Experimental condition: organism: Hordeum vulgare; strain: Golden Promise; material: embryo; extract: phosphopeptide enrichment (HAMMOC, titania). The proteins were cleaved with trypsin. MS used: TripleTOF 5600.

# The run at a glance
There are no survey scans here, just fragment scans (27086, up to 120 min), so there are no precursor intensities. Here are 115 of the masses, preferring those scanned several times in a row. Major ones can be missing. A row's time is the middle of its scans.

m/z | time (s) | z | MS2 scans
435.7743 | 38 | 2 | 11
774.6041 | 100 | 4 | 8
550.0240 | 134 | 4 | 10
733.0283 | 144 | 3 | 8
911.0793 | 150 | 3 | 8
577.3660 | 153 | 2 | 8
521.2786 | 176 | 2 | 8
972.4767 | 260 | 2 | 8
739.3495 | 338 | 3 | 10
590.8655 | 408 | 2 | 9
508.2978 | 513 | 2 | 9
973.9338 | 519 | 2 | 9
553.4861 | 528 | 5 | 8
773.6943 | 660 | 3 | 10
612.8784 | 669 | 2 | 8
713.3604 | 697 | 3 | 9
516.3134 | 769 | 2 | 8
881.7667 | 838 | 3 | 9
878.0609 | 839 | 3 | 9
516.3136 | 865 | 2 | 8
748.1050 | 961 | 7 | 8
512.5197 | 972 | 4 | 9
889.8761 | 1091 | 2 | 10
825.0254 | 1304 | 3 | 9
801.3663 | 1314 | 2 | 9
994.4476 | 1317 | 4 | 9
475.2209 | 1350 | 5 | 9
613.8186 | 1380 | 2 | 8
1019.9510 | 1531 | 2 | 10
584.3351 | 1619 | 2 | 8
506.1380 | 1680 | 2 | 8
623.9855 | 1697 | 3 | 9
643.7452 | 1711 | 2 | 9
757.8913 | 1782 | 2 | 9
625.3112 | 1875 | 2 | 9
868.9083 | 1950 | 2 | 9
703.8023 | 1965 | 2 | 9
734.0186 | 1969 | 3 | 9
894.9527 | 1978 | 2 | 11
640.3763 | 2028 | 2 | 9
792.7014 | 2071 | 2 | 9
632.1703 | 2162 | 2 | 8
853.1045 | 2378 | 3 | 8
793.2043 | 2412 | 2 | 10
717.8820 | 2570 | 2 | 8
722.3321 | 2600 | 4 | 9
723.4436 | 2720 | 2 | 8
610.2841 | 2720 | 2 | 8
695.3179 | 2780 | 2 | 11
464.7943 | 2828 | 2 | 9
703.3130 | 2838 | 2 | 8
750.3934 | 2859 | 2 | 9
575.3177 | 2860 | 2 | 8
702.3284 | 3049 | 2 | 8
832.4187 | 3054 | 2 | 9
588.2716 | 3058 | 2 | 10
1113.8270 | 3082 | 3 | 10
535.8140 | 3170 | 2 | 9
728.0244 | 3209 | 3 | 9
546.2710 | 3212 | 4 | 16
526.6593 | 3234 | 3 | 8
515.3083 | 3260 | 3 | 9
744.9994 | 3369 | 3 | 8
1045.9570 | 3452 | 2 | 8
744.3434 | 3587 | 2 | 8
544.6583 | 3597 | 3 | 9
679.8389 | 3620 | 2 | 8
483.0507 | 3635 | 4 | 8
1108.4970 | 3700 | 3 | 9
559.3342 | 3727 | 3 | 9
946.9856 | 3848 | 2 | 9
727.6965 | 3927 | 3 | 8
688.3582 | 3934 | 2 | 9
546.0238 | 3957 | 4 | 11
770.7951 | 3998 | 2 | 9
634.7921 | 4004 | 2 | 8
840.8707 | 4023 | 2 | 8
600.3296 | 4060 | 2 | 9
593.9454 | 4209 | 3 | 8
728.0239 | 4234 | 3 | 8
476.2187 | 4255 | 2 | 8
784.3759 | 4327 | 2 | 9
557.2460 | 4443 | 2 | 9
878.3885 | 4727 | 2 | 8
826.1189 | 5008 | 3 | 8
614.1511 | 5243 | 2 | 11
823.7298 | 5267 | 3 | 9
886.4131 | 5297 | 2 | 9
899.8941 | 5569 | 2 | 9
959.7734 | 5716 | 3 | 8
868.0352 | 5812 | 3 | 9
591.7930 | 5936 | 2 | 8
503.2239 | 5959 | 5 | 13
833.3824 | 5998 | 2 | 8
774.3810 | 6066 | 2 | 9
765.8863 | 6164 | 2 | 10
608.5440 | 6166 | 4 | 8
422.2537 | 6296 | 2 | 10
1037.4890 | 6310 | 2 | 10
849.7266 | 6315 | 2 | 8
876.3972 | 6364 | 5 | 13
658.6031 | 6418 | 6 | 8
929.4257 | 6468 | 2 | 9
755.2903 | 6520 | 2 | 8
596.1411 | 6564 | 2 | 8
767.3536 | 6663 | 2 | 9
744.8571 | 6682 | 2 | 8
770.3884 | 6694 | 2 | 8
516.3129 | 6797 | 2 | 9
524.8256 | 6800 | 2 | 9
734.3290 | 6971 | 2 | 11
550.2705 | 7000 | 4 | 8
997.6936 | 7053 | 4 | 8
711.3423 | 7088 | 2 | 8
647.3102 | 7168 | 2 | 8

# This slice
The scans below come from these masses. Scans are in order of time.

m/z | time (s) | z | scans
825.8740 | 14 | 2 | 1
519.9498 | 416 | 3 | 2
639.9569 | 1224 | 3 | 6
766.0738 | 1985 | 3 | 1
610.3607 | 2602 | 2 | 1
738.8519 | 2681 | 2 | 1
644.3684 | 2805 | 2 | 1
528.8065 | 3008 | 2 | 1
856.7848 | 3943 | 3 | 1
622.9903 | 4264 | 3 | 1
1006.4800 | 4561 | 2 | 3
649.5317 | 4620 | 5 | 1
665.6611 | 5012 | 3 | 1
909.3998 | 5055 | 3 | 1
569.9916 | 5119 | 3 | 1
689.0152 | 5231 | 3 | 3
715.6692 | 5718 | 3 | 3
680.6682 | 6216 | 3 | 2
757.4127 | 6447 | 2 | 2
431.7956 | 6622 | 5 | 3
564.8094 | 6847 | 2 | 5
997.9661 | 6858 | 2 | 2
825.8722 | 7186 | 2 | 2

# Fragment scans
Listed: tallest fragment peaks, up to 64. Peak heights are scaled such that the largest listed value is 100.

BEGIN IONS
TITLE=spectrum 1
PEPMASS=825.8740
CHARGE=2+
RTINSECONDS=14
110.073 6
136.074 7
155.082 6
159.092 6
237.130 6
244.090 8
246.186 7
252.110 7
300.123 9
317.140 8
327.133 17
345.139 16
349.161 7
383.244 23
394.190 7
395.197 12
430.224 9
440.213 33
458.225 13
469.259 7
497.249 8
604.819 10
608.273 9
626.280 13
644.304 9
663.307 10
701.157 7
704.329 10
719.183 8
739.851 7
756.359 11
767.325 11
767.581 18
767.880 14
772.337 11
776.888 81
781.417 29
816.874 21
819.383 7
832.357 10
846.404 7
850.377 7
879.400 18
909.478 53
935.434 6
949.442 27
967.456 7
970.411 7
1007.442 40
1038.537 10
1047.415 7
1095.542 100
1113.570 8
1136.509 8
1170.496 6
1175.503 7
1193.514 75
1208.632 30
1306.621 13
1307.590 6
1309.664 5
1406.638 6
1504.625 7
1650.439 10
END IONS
Fragment matches: immonium H (110.073) | b3 (244.090) | b4-H2O (327.133) | b4 (345.139) | y3 (383.244) | b5-H2O (440.213) | b5 (458.225) | y12-H3PO4++ (604.819) | b7-H2O (626.280) | y13++ (704.329) | y14++ (739.851) | b9 (772.337) | p-H3PO4++ (776.888) | y7-H3PO4 (781.417) | p-H2O++ (816.874) | y7 (879.400) | y9-H3PO4 (909.478) | b11-H2O (970.411) | y9 (1007.442) | y10-H3PO4 (1038.537) | y11-H3PO4 (1095.542) | y10 (1136.509) | y11-H2O (1175.503) | y11 (1193.514) | y12-H3PO4 (1208.632) | y12 (1306.621) | b14-H3PO4 (1307.590) | y13-H3PO4 (1309.664) | b15-H3PO4 (1406.638) | b15 (1504.625)
Match: GDATLGEGASES[+79.9663]LHVK [80%]; GDATLGEGAS[+79.9663]ESLHVK [20%]
Positional isomers that this scan does not fully resolve.

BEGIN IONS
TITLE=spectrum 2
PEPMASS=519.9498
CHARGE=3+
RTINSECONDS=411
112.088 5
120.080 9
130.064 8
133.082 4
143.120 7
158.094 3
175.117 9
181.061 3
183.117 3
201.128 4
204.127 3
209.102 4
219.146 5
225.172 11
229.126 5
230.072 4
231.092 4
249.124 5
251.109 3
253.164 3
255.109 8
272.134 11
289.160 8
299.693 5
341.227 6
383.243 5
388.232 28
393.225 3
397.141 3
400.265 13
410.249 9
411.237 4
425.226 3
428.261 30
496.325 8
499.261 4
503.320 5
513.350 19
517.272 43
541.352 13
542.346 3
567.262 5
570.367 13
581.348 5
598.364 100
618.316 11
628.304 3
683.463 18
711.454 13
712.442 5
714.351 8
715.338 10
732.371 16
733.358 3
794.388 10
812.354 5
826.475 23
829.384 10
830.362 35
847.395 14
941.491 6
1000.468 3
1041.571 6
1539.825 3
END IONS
Fragment matches: immonium R-NH3 (112.088) | y1-NH3 (158.094) | y1 (175.117) | b2-NH3 (253.164) | y2-NH3 (272.134) | y2 (289.160) | b6++ (299.693) | b3 (341.227) | y3 (388.232) | a4 (400.265) | b4-H2O (410.249) | b4-NH3 (411.237) | b4 (428.261) | y4-H2O (499.261) | a5 (513.350) | y4 (517.272) | b5 (541.352) | a6 (570.367) | b6-NH3 (581.348) | b6 (598.364) | y5 (618.316) | b7 (711.454) | y6-H2O (714.351) | y6-NH3 (715.338) | y6 (732.371) | b8 (826.475) | y7-H2O (829.384) | y7-NH3 (830.362) | y7 (847.395) | y9-NH3 (1000.468) | b10 (1041.571)
Match: RLASIGLDNTEVNR [99%]

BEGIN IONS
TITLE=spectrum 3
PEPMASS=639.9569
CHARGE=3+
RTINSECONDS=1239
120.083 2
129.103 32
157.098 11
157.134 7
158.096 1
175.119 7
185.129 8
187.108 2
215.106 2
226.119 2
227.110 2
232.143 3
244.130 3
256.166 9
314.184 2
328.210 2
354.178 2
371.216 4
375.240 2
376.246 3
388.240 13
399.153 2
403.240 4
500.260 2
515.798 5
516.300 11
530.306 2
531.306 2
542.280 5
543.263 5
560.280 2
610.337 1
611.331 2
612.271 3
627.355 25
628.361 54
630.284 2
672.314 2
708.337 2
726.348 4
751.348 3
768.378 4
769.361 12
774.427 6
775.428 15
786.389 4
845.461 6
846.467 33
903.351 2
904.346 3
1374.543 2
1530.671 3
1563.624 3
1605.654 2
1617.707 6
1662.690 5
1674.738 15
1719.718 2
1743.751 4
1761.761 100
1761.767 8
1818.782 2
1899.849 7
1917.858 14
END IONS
Fragment matches: immonium F (120.083) | a2 (129.103) | b2 (157.098) | y1 (175.119) | y2 (232.143) | y6++ (314.184) | y5 (530.306) | y6-NH3 (610.337) | y6 (627.355) | b7-H2O (672.314) | y7 (774.427) | b17 (1743.751) | y16 (1761.767) | y17 (1818.782) | p (1917.858)
Match: VGGQNHPGETS[+79.9663]FPLQGGR [55%]; VGGQNHPGET[+79.9663]SFPLQGGR [35%]
Positional isomers that this scan does not fully resolve.

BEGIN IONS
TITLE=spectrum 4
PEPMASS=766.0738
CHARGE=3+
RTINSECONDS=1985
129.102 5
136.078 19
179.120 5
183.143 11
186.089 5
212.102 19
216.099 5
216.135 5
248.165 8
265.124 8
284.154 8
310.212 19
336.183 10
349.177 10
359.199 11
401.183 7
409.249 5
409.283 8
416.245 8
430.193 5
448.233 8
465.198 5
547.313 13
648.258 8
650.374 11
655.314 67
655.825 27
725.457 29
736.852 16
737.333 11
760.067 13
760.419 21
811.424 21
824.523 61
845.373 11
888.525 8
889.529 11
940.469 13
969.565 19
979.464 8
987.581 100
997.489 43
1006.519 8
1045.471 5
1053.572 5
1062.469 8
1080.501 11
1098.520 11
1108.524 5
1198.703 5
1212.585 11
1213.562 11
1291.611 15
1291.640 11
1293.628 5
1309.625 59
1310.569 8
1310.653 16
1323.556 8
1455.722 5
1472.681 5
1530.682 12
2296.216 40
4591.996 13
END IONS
Fragment matches: y1-H2O (129.102) | immonium Y (136.078) | int. PN (212.102) | int. NT (216.099) | int. SK (216.135) | y2 (248.165) | int. PIV (310.212) | y3-H2O (359.199) | int. PIVV (409.283) | b4 (416.245) | y4 (448.233) | y5 (547.313) | b12++ (650.374) | y12++ (655.314) | b7 (725.457) | y13++ (736.852) | p-H2O+++ (760.067) | y7 (811.424) | b8 (824.523) | y8 (940.469) | b9-H2O (969.565) | y9-H2O (979.464) | b9 (987.581) | y9 (997.489) | y10-H2O (1080.501) | y10 (1098.520) | b11 (1198.703) | y11 (1212.585) | y12-H2O (1291.611) | y12 (1309.625) | y13 (1472.681) | p (2296.216)
Match: VTSKPIVVYPNTGETYVAETK [99%]

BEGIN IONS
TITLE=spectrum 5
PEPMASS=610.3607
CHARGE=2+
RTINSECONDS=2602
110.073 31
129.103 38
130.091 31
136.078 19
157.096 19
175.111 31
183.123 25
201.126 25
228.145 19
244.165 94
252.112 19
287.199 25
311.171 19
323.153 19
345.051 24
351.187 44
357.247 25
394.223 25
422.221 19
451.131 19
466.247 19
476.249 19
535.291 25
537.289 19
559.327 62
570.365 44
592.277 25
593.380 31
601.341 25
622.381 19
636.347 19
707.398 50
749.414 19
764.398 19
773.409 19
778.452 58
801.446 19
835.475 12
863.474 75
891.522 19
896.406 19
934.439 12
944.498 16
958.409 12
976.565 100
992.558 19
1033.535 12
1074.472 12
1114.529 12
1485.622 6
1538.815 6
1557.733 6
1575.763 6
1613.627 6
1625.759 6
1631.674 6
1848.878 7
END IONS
Fragment matches: immonium H (110.073) | y1-H2O (129.103) | y2 (244.165) | b4-H2O (311.171) | y3 (357.247) | y6 (570.365) | b8 (707.398) | b9 (764.398) | y8 (778.452) | a10 (835.475) | b10 (863.474) | b11 (976.565)
Match: AGVTIAHGGVIPK [99%]

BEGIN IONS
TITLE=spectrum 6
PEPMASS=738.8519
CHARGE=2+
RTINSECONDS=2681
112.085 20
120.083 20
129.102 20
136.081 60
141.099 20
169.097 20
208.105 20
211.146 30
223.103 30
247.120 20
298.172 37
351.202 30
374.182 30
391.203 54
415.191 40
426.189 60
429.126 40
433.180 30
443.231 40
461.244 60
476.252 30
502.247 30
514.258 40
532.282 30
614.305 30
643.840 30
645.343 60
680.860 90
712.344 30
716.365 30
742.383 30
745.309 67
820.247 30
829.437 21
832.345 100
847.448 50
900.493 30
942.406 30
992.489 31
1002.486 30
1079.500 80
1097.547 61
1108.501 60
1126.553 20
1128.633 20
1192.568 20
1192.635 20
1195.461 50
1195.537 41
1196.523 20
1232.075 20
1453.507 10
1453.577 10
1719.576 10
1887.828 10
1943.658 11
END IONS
Fragment matches: y1-H2O (129.102) | b2 (169.097) | b4-H2O (351.202) | y5-H3PO4 (461.244) | b5-H2O (514.258) | b5 (532.282) | y7 (745.309) | y8 (832.345) | y9-H3PO4 (847.448) | b9-H2O (900.493) | y11-H3PO4 (1097.547) | y10 (1108.501) | y11 (1195.537)
Match: APISYLSSVSSAS[+79.9663]K [55%]; APISYLSSVSS[+79.9663]ASK [30%]; APISYLSSVS[+79.9663]SASK [15%]
Positional isomers that this scan does not fully resolve.

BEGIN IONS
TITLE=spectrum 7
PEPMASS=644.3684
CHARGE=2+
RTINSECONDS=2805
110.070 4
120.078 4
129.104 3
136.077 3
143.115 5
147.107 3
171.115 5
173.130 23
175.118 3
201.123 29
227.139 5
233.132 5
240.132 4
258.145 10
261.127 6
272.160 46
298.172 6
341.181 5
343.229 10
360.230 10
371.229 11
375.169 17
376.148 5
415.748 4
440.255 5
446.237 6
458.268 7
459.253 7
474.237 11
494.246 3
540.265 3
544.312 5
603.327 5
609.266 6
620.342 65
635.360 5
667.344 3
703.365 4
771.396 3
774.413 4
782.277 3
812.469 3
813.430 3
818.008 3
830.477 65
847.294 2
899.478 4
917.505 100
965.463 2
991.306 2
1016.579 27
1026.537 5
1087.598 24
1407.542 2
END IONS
Fragment matches: immonium Y (136.077) | int. AV (171.115) | a2 (173.130) | b2 (201.123) | int. AVS (258.145) | b3 (272.160) | y3 (360.230) | b4 (371.229) | int. PYN (375.169) | y7++ (415.748) | b5-H2O (440.255) | b5 (458.268) | y8++ (459.253) | int. PYNV (474.237) | y10++ (544.312) | y5 (620.342) | p-H2O++ (635.360) | y7 (830.477) | y8 (917.505) | y9 (1016.579) | y10 (1087.598)
Match: SIAVSPLPYNVK [99%]

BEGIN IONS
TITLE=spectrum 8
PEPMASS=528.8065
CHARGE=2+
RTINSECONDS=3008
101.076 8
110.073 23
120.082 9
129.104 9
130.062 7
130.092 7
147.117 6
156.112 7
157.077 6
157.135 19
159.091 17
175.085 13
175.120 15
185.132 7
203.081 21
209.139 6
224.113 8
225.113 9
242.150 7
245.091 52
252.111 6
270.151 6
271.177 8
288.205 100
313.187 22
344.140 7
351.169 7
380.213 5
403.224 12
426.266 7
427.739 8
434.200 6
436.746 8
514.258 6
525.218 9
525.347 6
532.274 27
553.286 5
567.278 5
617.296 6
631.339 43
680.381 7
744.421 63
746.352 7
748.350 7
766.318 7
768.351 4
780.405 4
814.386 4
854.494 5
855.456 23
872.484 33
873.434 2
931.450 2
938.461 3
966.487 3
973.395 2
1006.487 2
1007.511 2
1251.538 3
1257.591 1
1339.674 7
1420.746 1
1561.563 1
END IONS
Fragment matches: a2 (157.135) | y1 (175.120) | int. LQ (242.150) | y2-NH3 (271.177) | y2 (288.205) | b3 (313.187) | y3 (403.224) | b4 (426.266) | y7-H2O++ (427.739) | y7++ (436.746) | y4-H2O (514.258) | b5 (525.347) | y4 (532.274) | y5 (631.339) | y6 (744.421) | y7-NH3 (855.456) | y7 (872.484)
Match: ALQLVEDIR [99%]

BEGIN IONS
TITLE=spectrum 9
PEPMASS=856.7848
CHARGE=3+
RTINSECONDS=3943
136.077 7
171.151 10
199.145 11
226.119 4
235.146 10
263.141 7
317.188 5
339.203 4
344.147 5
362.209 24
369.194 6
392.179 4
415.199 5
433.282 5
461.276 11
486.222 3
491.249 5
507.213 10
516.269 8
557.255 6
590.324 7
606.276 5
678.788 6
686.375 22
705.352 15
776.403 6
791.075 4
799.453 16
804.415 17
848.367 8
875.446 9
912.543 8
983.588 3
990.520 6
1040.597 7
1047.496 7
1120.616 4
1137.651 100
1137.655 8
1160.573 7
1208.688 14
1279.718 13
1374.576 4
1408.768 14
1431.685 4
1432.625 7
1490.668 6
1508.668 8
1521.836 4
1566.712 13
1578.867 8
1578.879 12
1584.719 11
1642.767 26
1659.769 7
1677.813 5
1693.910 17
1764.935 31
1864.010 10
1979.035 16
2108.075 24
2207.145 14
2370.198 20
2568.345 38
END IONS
Fragment matches: immonium Y (136.077) | a2 (171.151) | b2 (199.145) | int. APG (226.119) | int. VY-CO (235.146) | int. VY (263.141) | int. PGAL (339.203) | int. VED (344.147) | b3 (362.209) | y3 (369.194) | int. YVE (392.179) | a4 (433.282) | b4 (461.276) | int. VYVE (491.249) | y4 (516.269) | b5 (590.324) | y6 (686.375) | b6 (705.352) | y7 (799.453) | b7 (804.415) | b8 (875.446) | y8 (912.543) | y9 (983.588) | y10 (1040.597) | b10 (1047.496) | y11-NH3 (1120.616) | y11 (1137.655) | b11 (1160.573) | y12 (1208.688) | y13 (1279.718) | y14 (1408.768) | b14 (1431.685) | y15 (1521.836) | y16 (1578.879) | y17 (1693.910) | y18 (1764.935) | y19 (1864.010) | y20 (1979.035) | y21 (2108.075) | y22 (2207.145) | y23 (2370.198) | p (2568.345)
Match: VVYVEDVADGLEAAPGALIGLFHGR [99%]

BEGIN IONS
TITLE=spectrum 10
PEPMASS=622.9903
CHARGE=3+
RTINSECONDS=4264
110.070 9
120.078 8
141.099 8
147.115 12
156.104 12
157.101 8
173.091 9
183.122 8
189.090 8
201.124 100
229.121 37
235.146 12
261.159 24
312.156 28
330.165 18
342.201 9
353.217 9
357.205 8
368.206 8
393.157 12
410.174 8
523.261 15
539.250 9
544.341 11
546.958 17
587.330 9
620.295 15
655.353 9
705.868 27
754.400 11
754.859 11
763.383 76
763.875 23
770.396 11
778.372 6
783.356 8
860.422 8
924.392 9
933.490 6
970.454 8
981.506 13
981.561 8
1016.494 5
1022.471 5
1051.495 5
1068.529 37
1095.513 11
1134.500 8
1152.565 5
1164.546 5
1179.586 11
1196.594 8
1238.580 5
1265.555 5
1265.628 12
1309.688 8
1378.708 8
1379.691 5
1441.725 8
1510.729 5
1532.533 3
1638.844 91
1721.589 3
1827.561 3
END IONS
Fragment matches: immonium H (110.070) | y1 (147.115) | a2 (201.124) | b2 (229.121) | y2 (261.159) | int. IDT-H2O (312.156) | int. IDT (330.165) | b3 (342.201) | y5 (544.341) | y12++ (655.353) | y13++ (705.868) | y14-NH3++ (754.859) | y14++ (763.383) | y7-NH3 (770.396) | y9 (981.506) | y10 (1068.529) | y11-NH3 (1179.586) | y11 (1196.594) | y12 (1309.688) | y15 (1638.844)
Match: DIIDTLQSGHQDGLLNK [99%]

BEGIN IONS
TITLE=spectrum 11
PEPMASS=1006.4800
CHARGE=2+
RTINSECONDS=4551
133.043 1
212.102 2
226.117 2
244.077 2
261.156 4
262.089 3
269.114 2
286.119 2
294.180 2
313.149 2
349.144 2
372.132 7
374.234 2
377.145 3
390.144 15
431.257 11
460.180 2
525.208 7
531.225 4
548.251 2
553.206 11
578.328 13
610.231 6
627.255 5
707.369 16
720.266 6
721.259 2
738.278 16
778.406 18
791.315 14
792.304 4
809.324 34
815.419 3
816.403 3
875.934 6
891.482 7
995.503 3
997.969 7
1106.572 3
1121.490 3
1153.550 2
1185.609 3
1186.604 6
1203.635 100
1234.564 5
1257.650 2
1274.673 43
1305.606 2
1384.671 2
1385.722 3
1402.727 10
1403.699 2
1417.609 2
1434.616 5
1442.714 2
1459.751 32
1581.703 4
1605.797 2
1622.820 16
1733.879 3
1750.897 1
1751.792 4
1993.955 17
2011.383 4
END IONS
Fragment matches: a1 (133.043) | int. PN (212.102) | b2-H2O (244.077) | y2 (261.156) | b2 (262.089) | int. PNT (313.149) | b3-H2O (372.132) | y3 (374.234) | b3 (390.144) | y4 (431.257) | a4 (525.208) | b4 (553.206) | y5 (578.328) | b5 (610.231) | y6 (707.369) | b6-H2O (720.266) | b6-NH3 (721.259) | b6 (738.278) | y7 (778.406) | b7-H2O (791.315) | b7-NH3 (792.304) | b7 (809.324) | y16++ (875.934) | y8 (891.482) | p-NH3++ (997.969) | y10 (1106.572) | b10 (1121.490) | y11-H2O (1185.609) | y11-NH3 (1186.604) | y11 (1203.635) | b11 (1234.564) | y12-NH3 (1257.650) | y12 (1274.673) | b12 (1305.606) | y13-NH3 (1385.722) | y13 (1402.727) | b13-NH3 (1417.609) | b13 (1434.616) | y14-NH3 (1442.714) | y14 (1459.751) | b14 (1581.703) | y15-NH3 (1605.797) | y15 (1622.820) | y16-NH3 (1733.879) | y16 (1750.897) | b16 (1751.792)
Match: C[+57.0215]TQYGQAPNTLAEFGLNK [99%]

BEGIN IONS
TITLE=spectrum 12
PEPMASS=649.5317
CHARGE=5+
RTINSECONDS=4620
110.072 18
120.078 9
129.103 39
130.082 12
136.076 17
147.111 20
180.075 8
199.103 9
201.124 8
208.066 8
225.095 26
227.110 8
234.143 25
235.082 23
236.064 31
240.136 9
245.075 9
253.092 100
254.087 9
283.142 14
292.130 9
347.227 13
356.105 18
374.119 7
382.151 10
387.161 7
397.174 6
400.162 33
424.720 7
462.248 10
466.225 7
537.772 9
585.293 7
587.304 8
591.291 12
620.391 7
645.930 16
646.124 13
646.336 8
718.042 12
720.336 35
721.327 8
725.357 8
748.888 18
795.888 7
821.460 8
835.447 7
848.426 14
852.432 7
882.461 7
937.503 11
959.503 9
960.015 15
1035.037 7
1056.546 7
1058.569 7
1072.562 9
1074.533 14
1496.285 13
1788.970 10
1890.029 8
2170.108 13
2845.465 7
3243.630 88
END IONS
Fragment matches: immonium H (110.072) | y1-H2O (129.103) | immonium Y (136.076) | y1 (147.111) | int. SL (201.124) | a2 (225.095) | y2 (234.143) | b2-H2O (235.082) | int. ED (245.075) | b2 (253.092) | int. YQ (292.130) | y3 (347.227) | int. EED-H2O (356.105) | int. EED (374.119) | b3-H2O (382.151) | b3 (400.162) | y7++ (424.720) | y4 (462.248) | y9++ (537.772) | y5 (591.291) | p-H2O^5 (645.930) | p-NH3^5 (646.124) | y6 (720.336) | y7 (848.426) | y17-H2O++ (959.503) | y17-NH3++ (960.015) | b16++ (1035.037) | y9 (1074.533) | y24++ (1496.285) | b17 (2170.108)
Match: DHFYQFQWRPRPPSLLTPEKEEDISK [90%]

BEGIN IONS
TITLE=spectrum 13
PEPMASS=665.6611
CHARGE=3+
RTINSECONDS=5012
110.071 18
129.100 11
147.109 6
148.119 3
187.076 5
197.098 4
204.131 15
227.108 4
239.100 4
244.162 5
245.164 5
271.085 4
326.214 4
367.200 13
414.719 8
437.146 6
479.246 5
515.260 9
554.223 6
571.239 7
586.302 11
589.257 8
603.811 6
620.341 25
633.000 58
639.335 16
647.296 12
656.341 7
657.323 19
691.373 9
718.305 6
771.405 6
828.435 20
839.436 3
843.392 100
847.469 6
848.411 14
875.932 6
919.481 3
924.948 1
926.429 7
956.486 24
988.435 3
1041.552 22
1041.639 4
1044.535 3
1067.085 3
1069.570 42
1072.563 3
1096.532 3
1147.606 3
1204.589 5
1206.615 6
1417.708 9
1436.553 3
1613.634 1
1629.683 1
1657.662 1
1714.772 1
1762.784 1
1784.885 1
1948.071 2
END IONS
Fragment matches: immonium H (110.071) | y2 (204.131) | y3 (367.200) | y8-H3PO4++ (414.719) | b5 (515.260) | b6 (586.302) | b12++ (603.811) | y6-H3PO4 (620.341) | p-H3PO4+++ (633.000) | b13++ (639.335) | b7 (657.323) | y7-H3PO4 (691.373) | y6 (718.305) | y8-H3PO4 (828.435) | b9 (843.392) | b18-H3PO4++ (875.932) | b18++ (924.948) | y8 (926.429) | b10 (956.486) | b11 (1069.570) | b12 (1206.615) | b15-H3PO4 (1417.708)
Match: GRTAEAAADLLHAAS[+79.9663]LYGK [99%]

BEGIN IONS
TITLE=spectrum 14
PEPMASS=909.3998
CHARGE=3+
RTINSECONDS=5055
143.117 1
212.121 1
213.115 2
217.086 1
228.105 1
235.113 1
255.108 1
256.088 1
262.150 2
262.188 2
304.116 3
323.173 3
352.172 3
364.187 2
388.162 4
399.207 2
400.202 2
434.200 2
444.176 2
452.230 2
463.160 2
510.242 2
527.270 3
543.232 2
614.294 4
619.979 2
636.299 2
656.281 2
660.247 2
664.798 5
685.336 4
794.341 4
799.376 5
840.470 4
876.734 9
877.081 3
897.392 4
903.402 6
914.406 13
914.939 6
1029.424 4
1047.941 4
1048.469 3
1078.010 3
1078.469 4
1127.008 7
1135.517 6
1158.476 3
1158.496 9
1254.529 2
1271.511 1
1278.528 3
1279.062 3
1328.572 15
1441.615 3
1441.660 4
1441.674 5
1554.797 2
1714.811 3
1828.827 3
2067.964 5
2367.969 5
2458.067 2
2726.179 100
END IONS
Fragment matches: a2 (143.117) | y2 (262.150) | int. NC[+57.0215]L (388.162) | y3 (399.207) | y7++ (400.202) | y4-NH3 (510.242) | y4 (527.270) | b6-H2O (543.232) | y5 (614.294) | y12-NH3++ (656.281) | y12++ (664.798) | y6 (685.336) | y7 (799.376) | p-H3PO4+++ (876.734) | y8-NH3 (897.392) | p-H2O+++ (903.402) | y8 (914.406) | y9 (1029.424) | y18++ (1047.941) | y20-H3PO4++ (1078.010) | y21-H3PO4++ (1135.517) | y10 (1158.476) | y11-NH3 (1254.529) | y23++ (1278.528) | y12 (1328.572) | y13 (1441.660) | y15 (1714.811) | y16 (1828.827) | y19-H3PO4 (2067.964) | y21 (2367.969) | y23-H3PO4 (2458.067)
Match: GISTDSAS[+79.9663]VNC[+57.0215]LLGLEDDNASQHSR [80%]; GISTDS[+79.9663]ASVNC[+57.0215]LLGLEDDNASQHSR [15%]
Positional isomers that this scan does not fully resolve.

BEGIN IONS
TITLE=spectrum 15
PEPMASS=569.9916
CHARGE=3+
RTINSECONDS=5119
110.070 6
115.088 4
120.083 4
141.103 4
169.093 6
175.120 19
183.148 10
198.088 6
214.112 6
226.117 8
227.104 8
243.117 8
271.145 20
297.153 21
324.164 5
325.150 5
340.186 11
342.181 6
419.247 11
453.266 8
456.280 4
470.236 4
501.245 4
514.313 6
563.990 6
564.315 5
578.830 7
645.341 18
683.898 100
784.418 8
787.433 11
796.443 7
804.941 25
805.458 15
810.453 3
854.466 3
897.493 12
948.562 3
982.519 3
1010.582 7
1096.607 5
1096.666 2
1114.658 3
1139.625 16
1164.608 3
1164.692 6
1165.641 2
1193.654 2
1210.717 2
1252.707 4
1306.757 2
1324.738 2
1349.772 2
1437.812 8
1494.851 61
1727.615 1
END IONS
Fragment matches: y1 (175.120) | int. PE (227.104) | b3 (271.145) | b4-H2O (324.164) | b4-NH3 (325.150) | int. PIE (340.186) | b4 (342.181) | y3 (419.247) | y8++ (514.313) | p-H2O+++ (563.990) | p-NH3+++ (564.315) | y9++ (578.830) | y5 (645.341) | y11++ (683.898) | y6-NH3 (784.418) | y14-NH3++ (796.443) | y14++ (804.941) | y7-NH3 (897.493) | y8-NH3 (1010.582) | y9-NH3 (1139.625) | y10-NH3 (1252.707) | y11-NH3 (1349.772) | y12 (1437.812) | y13 (1494.851)
Match: VNGAPIELIRPEMLR [99%]

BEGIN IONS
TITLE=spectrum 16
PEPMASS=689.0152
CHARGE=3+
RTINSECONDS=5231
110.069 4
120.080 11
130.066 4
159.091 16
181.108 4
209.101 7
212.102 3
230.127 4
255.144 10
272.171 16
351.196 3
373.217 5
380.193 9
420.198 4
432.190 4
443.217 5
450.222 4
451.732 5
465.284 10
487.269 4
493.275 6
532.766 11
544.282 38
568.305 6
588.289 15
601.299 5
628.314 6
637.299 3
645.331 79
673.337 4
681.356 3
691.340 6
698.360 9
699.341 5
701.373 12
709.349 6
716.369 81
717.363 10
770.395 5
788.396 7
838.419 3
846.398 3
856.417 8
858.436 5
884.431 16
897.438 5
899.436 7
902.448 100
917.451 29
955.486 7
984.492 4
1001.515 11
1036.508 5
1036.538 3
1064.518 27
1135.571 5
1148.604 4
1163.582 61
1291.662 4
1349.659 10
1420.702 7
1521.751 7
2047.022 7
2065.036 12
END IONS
Fragment matches: immonium H (110.069) | immonium F (120.080) | immonium W (159.091) | a2 (181.108) | b2 (209.101) | int. PGG (212.102) | y2-NH3 (255.144) | y2 (272.171) | b8++ (351.196) | y3 (373.217) | int. PGGPA (380.193) | b5 (420.198) | y8-NH3++ (443.217) | b10-H2O++ (450.222) | y8++ (451.732) | y4 (487.269) | int. PGGPAL (493.275) | b11++ (532.766) | y5 (544.282) | b7 (588.289) | y6-NH3 (628.314) | y6 (645.331) | y7-H2O (698.360) | y7-NH3 (699.341) | b8 (701.373) | y7 (716.369) | b9-H2O (770.395) | b9 (788.396) | y8-H2O (884.431) | b18++ (897.438) | b10-H2O (899.436) | y8 (902.448) | b10 (917.451) | y9-NH3 (984.492) | y9 (1001.515) | b11 (1064.518) | y10 (1148.604) | b12 (1163.582) | b13 (1349.659) | b14 (1420.702) | b15 (1521.751) | p (2065.036)
Match: AHPGGPALSEFVWATGNTPR [99%]

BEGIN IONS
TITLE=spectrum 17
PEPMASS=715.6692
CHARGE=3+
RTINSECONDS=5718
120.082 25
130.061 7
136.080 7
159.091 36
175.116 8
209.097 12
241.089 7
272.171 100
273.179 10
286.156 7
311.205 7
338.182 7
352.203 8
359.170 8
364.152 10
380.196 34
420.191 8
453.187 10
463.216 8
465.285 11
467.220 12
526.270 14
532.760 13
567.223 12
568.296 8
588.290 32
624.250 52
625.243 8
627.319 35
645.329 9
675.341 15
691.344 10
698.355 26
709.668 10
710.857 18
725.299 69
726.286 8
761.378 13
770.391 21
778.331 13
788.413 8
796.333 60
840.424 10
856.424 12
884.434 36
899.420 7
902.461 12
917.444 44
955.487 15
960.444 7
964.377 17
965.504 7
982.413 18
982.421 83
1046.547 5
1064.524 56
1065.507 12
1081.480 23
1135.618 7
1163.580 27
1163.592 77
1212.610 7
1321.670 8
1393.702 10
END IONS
Compared with scan 16, the neutral mass is about 79.96 Da heavier. Recurring here: scan 16's b7, b9, b10, b11, b11++, b12 and y2. Moved by the same mass: scan 16's y3 to 453.187, y4 to 567.223, y5 to 624.250, y6 to 725.299, y7 to 796.333.
Fragment matches: immonium F (120.082) | immonium W (159.091) | y1 (175.116) | y2 (272.171) | int. VW (286.156) | int. WAT (359.170) | int. SEF (364.152) | int. PGGPA (380.196) | y3 (453.187) | int. SEFV (463.216) | y5-H3PO4 (526.270) | b11++ (532.760) | y4 (567.223) | b7 (588.290) | y5 (624.250) | y6-H3PO4 (627.319) | b13++ (675.341) | y7-H3PO4 (698.355) | p-H2O+++ (709.668) | b14++ (710.857) | y6 (725.299) | b15++ (761.378) | b9-H2O (770.391) | y7-H2O (778.331) | b9 (788.413) | y7 (796.333) | y8-H3PO4 (884.434) | b10 (917.444) | y18-NH3++ (960.444) | y8 (982.413) | b11 (1064.524) | y9 (1081.480) | b12 (1163.580)
Match: AHPGGPALSEFVWATGNT[+79.9663]PR [99%]

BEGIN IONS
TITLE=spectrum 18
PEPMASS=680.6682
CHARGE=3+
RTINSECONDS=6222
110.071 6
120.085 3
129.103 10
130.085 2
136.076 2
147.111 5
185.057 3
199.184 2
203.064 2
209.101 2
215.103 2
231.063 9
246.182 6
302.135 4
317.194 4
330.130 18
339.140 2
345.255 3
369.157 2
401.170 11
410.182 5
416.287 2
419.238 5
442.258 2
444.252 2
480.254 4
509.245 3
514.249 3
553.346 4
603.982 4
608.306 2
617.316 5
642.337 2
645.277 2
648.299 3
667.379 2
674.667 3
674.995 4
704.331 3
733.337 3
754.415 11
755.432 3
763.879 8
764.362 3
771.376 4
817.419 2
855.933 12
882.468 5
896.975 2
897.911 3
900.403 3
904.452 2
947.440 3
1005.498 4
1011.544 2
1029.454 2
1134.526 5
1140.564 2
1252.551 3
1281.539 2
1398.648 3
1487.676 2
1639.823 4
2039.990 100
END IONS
Fragment matches: immonium H (110.071) | y1-H2O (129.103) | y1-NH3 (130.085) | y1 (147.111) | a2 (203.064) | int. HA (209.101) | int. DV (215.103) | b2 (231.063) | y2 (246.182) | a3 (302.135) | b3 (330.130) | int. SNH (339.140) | y3 (345.255) | b4 (401.170) | y4 (416.287) | b5 (514.249) | y5 (553.346) | y16+++ (603.982) | b6 (642.337) | y6 (667.379) | p-H2O+++ (674.667) | p-NH3+++ (674.995) | y7 (754.415) | y13++ (763.879) | b7 (771.376) | y15++ (855.933) | y8 (882.468) | y16-NH3++ (896.975) | b16++ (897.911) | b17++ (947.440) | b9 (1029.454) | y10 (1140.564) | y12 (1398.648) | b13 (1487.676) | y14 (1639.823) | p (2039.990)
Match: DDVALKEEEEQSNHAVVK [99%]

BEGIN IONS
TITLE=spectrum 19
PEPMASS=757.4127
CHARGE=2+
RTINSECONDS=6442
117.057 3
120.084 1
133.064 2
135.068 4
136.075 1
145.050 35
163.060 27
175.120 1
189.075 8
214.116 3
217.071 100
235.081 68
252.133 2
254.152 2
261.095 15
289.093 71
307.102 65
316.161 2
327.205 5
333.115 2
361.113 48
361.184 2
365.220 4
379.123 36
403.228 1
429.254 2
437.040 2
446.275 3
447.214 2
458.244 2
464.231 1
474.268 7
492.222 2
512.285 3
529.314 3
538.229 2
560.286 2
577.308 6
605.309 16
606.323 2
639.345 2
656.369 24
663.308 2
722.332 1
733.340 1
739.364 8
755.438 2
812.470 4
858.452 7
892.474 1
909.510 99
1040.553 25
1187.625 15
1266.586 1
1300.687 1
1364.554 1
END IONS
Fragment matches: y1 (175.120) | b3 (214.116) | b4 (327.205) | y3 (403.228) | a5 (446.275) | b5 (474.268) | b6 (605.309) | y6-NH3 (639.345) | y6 (656.369) | y7 (755.438) | y8 (812.470) | b9 (858.452) | y9-NH3 (892.474) | y9 (909.510) | y10 (1040.553) | y11 (1187.625) | y12 (1300.687)
Match: GGVLFMPGVPGVVER [99%]

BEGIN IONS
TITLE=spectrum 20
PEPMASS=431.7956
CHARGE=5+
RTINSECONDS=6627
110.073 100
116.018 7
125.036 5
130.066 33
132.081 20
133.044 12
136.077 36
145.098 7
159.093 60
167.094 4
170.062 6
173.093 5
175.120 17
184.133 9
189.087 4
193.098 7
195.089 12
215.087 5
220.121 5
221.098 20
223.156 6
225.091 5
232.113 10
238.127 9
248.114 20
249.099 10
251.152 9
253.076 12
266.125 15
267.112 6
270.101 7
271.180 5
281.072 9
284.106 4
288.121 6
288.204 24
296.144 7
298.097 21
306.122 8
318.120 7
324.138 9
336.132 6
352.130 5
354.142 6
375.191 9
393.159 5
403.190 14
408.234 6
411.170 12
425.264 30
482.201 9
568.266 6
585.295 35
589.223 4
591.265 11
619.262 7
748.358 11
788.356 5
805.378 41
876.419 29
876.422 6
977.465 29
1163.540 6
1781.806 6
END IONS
Fragment matches: immonium H (110.073) | immonium C(cam) (133.044) | immonium Y (136.077) | int. TA-CO (145.098) | immonium W (159.093) | int. HG-CO (167.094) | int. TA (173.093) | y1 (175.120) | int. HG (195.089) | int. HL-CO (223.156) | int. EH-H2O (249.099) | int. HL (251.152) | int. HGA (266.125) | int. EH (267.112) | int. C[+57.0215]H-CO (270.101) | y2-NH3 (271.180) | y2 (288.204) | int. C[+57.0215]H (298.097) | int. SEH-H2O (336.132) | int. SEH (354.142) | y6++ (403.190) | y3-NH3 (408.234) | y3 (425.264) | y4-NH3 (568.266) | y4 (585.295) | y5 (748.358) | y6-NH3 (788.356) | y6 (805.378) | y7 (876.419) | y8 (977.465) | y9 (1163.540) | y15 (1781.806)
Match: NC[+57.0215]VSEHGAHWTAGYC[+57.0215]HLR [90%]

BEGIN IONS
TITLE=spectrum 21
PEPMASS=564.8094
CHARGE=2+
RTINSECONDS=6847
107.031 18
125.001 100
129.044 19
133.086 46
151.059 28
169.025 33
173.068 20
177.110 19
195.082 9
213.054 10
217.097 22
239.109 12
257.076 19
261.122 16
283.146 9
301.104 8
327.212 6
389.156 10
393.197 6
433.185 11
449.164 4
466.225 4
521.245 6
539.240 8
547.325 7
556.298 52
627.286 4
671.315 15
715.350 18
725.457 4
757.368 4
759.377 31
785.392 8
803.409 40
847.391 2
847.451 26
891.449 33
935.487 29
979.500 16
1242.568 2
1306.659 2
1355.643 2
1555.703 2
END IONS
Fragment matches: -
Match: no peptide assigned

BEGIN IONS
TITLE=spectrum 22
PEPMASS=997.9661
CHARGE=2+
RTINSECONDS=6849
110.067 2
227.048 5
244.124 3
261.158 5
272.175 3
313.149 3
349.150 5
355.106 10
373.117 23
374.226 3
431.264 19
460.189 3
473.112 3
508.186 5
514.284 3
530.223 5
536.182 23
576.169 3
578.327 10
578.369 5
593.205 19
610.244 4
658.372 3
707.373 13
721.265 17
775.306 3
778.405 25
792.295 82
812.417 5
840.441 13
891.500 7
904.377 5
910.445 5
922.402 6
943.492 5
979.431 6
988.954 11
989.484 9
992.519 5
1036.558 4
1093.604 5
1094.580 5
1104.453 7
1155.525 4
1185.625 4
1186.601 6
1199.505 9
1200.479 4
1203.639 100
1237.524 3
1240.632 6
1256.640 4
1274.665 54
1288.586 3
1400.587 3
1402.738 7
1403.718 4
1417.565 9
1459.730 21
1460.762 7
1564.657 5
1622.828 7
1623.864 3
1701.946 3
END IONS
Against scan 11, this peptide measures about 17.03 Da lighter. Recurring here: that scan's y6, y7, y8, y11, y12, y13, y14 and y15. Moved by the same mass: scan 11's b3 to 373.117, b4 to 536.182, b5 to 593.205, b6 to 721.265, b7 to 792.295.
Fragment matches: y2 (261.158) | int. PNT (313.149) | int. YGQ (349.150) | b3-H2O (355.106) | b3 (373.117) | y4 (431.264) | a4 (508.186) | b4 (536.182) | b5-NH3 (576.169) | y5 (578.327) | b5 (593.205) | y6 (707.373) | b6 (721.265) | y7 (778.405) | b7 (792.295) | y8 (891.500) | p-H2O++ (988.954) | b10 (1104.453) | y11-H2O (1185.625) | y11-NH3 (1186.601) | b11-H2O (1199.505) | b11-NH3 (1200.479) | y11 (1203.639) | y12-H2O (1256.640) | y12 (1274.665) | b12 (1288.586) | b13-NH3 (1400.587) | y13 (1402.738) | y14 (1459.730) | b14 (1564.657) | y15 (1622.828)
Match: C[+57.0215]TQ[-17.0265]YGQAPNTLAEFGLNK [65%]

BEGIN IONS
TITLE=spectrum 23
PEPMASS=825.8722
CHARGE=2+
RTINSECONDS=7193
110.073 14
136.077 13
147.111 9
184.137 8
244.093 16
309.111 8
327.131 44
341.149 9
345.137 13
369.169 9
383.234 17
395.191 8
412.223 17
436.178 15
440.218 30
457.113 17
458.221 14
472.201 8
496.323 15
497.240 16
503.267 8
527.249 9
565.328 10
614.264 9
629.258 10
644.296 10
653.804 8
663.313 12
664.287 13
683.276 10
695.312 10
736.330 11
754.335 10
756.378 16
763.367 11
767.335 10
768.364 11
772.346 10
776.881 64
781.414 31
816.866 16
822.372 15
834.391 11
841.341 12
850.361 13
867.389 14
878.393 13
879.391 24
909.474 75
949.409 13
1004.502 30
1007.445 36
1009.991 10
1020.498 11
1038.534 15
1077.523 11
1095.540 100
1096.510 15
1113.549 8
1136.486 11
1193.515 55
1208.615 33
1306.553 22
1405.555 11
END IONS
Fragment matches: immonium H (110.073) | y1 (147.111) | b3 (244.093) | b4-H2O (327.131) | b4 (345.137) | y3 (383.234) | b5-H2O (440.218) | b5 (458.221) | y4 (496.323) | b6-H2O (497.240) | b7 (644.296) | y12++ (653.804) | y5 (663.313) | y13-H2O++ (695.312) | b9-H2O (754.335) | b9 (772.346) | p-H3PO4++ (776.881) | y7-H3PO4 (781.414) | p-H2O++ (816.866) | y7 (879.391) | y9-H3PO4 (909.474) | y9 (1007.445) | y10-H3PO4 (1038.534) | y11-H3PO4 (1095.540) | y10 (1136.486) | y11 (1193.515) | y12-H3PO4 (1208.615) | b14 (1405.555)
Match: GDATLGEGASES[+79.9663]LHVK [95%]

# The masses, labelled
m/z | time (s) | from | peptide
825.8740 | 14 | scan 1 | GDATLGEGASES[+79.9663]LHVK (site uncertain)
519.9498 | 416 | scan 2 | RLASIGLDNTEVNR
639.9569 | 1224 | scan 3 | VGGQNHPGETS[+79.9663]FPLQGGR (site uncertain)
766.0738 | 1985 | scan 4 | VTSKPIVVYPNTGETYVAETK
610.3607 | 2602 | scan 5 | AGVTIAHGGVIPK
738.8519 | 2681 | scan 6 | APISYLSSVSSAS[+79.9663]K (site uncertain)
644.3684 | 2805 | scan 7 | SIAVSPLPYNVK
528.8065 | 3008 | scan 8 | ALQLVEDIR
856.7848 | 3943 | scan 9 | VVYVEDVADGLEAAPGALIGLFHGR
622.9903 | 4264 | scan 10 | DIIDTLQSGHQDGLLNK
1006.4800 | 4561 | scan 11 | C[+57.0215]TQYGQAPNTLAEFGLNK
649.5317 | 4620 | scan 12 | DHFYQFQWRPRPPSLLTPEKEEDISK
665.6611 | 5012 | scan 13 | GRTAEAAADLLHAAS[+79.9663]LYGK
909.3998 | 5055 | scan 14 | GISTDSAS[+79.9663]VNC[+57.0215]LLGLEDDNASQHSR (site uncertain)
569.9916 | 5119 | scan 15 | VNGAPIELIRPEMLR
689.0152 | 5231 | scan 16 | AHPGGPALSEFVWATGNTPR
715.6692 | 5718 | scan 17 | AHPGGPALSEFVWATGNT[+79.9663]PR
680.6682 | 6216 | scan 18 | DDVALKEEEEQSNHAVVK
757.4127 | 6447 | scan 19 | GGVLFMPGVPGVVER
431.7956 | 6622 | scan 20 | NC[+57.0215]VSEHGAHWTAGYC[+57.0215]HLR
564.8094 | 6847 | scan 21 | no label
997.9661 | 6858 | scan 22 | C[+57.0215]TQ[-17.0265]YGQAPNTLAEFGLNK (uncertain)
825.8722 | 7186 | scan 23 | GDATLGEGASES[+79.9663]LHVK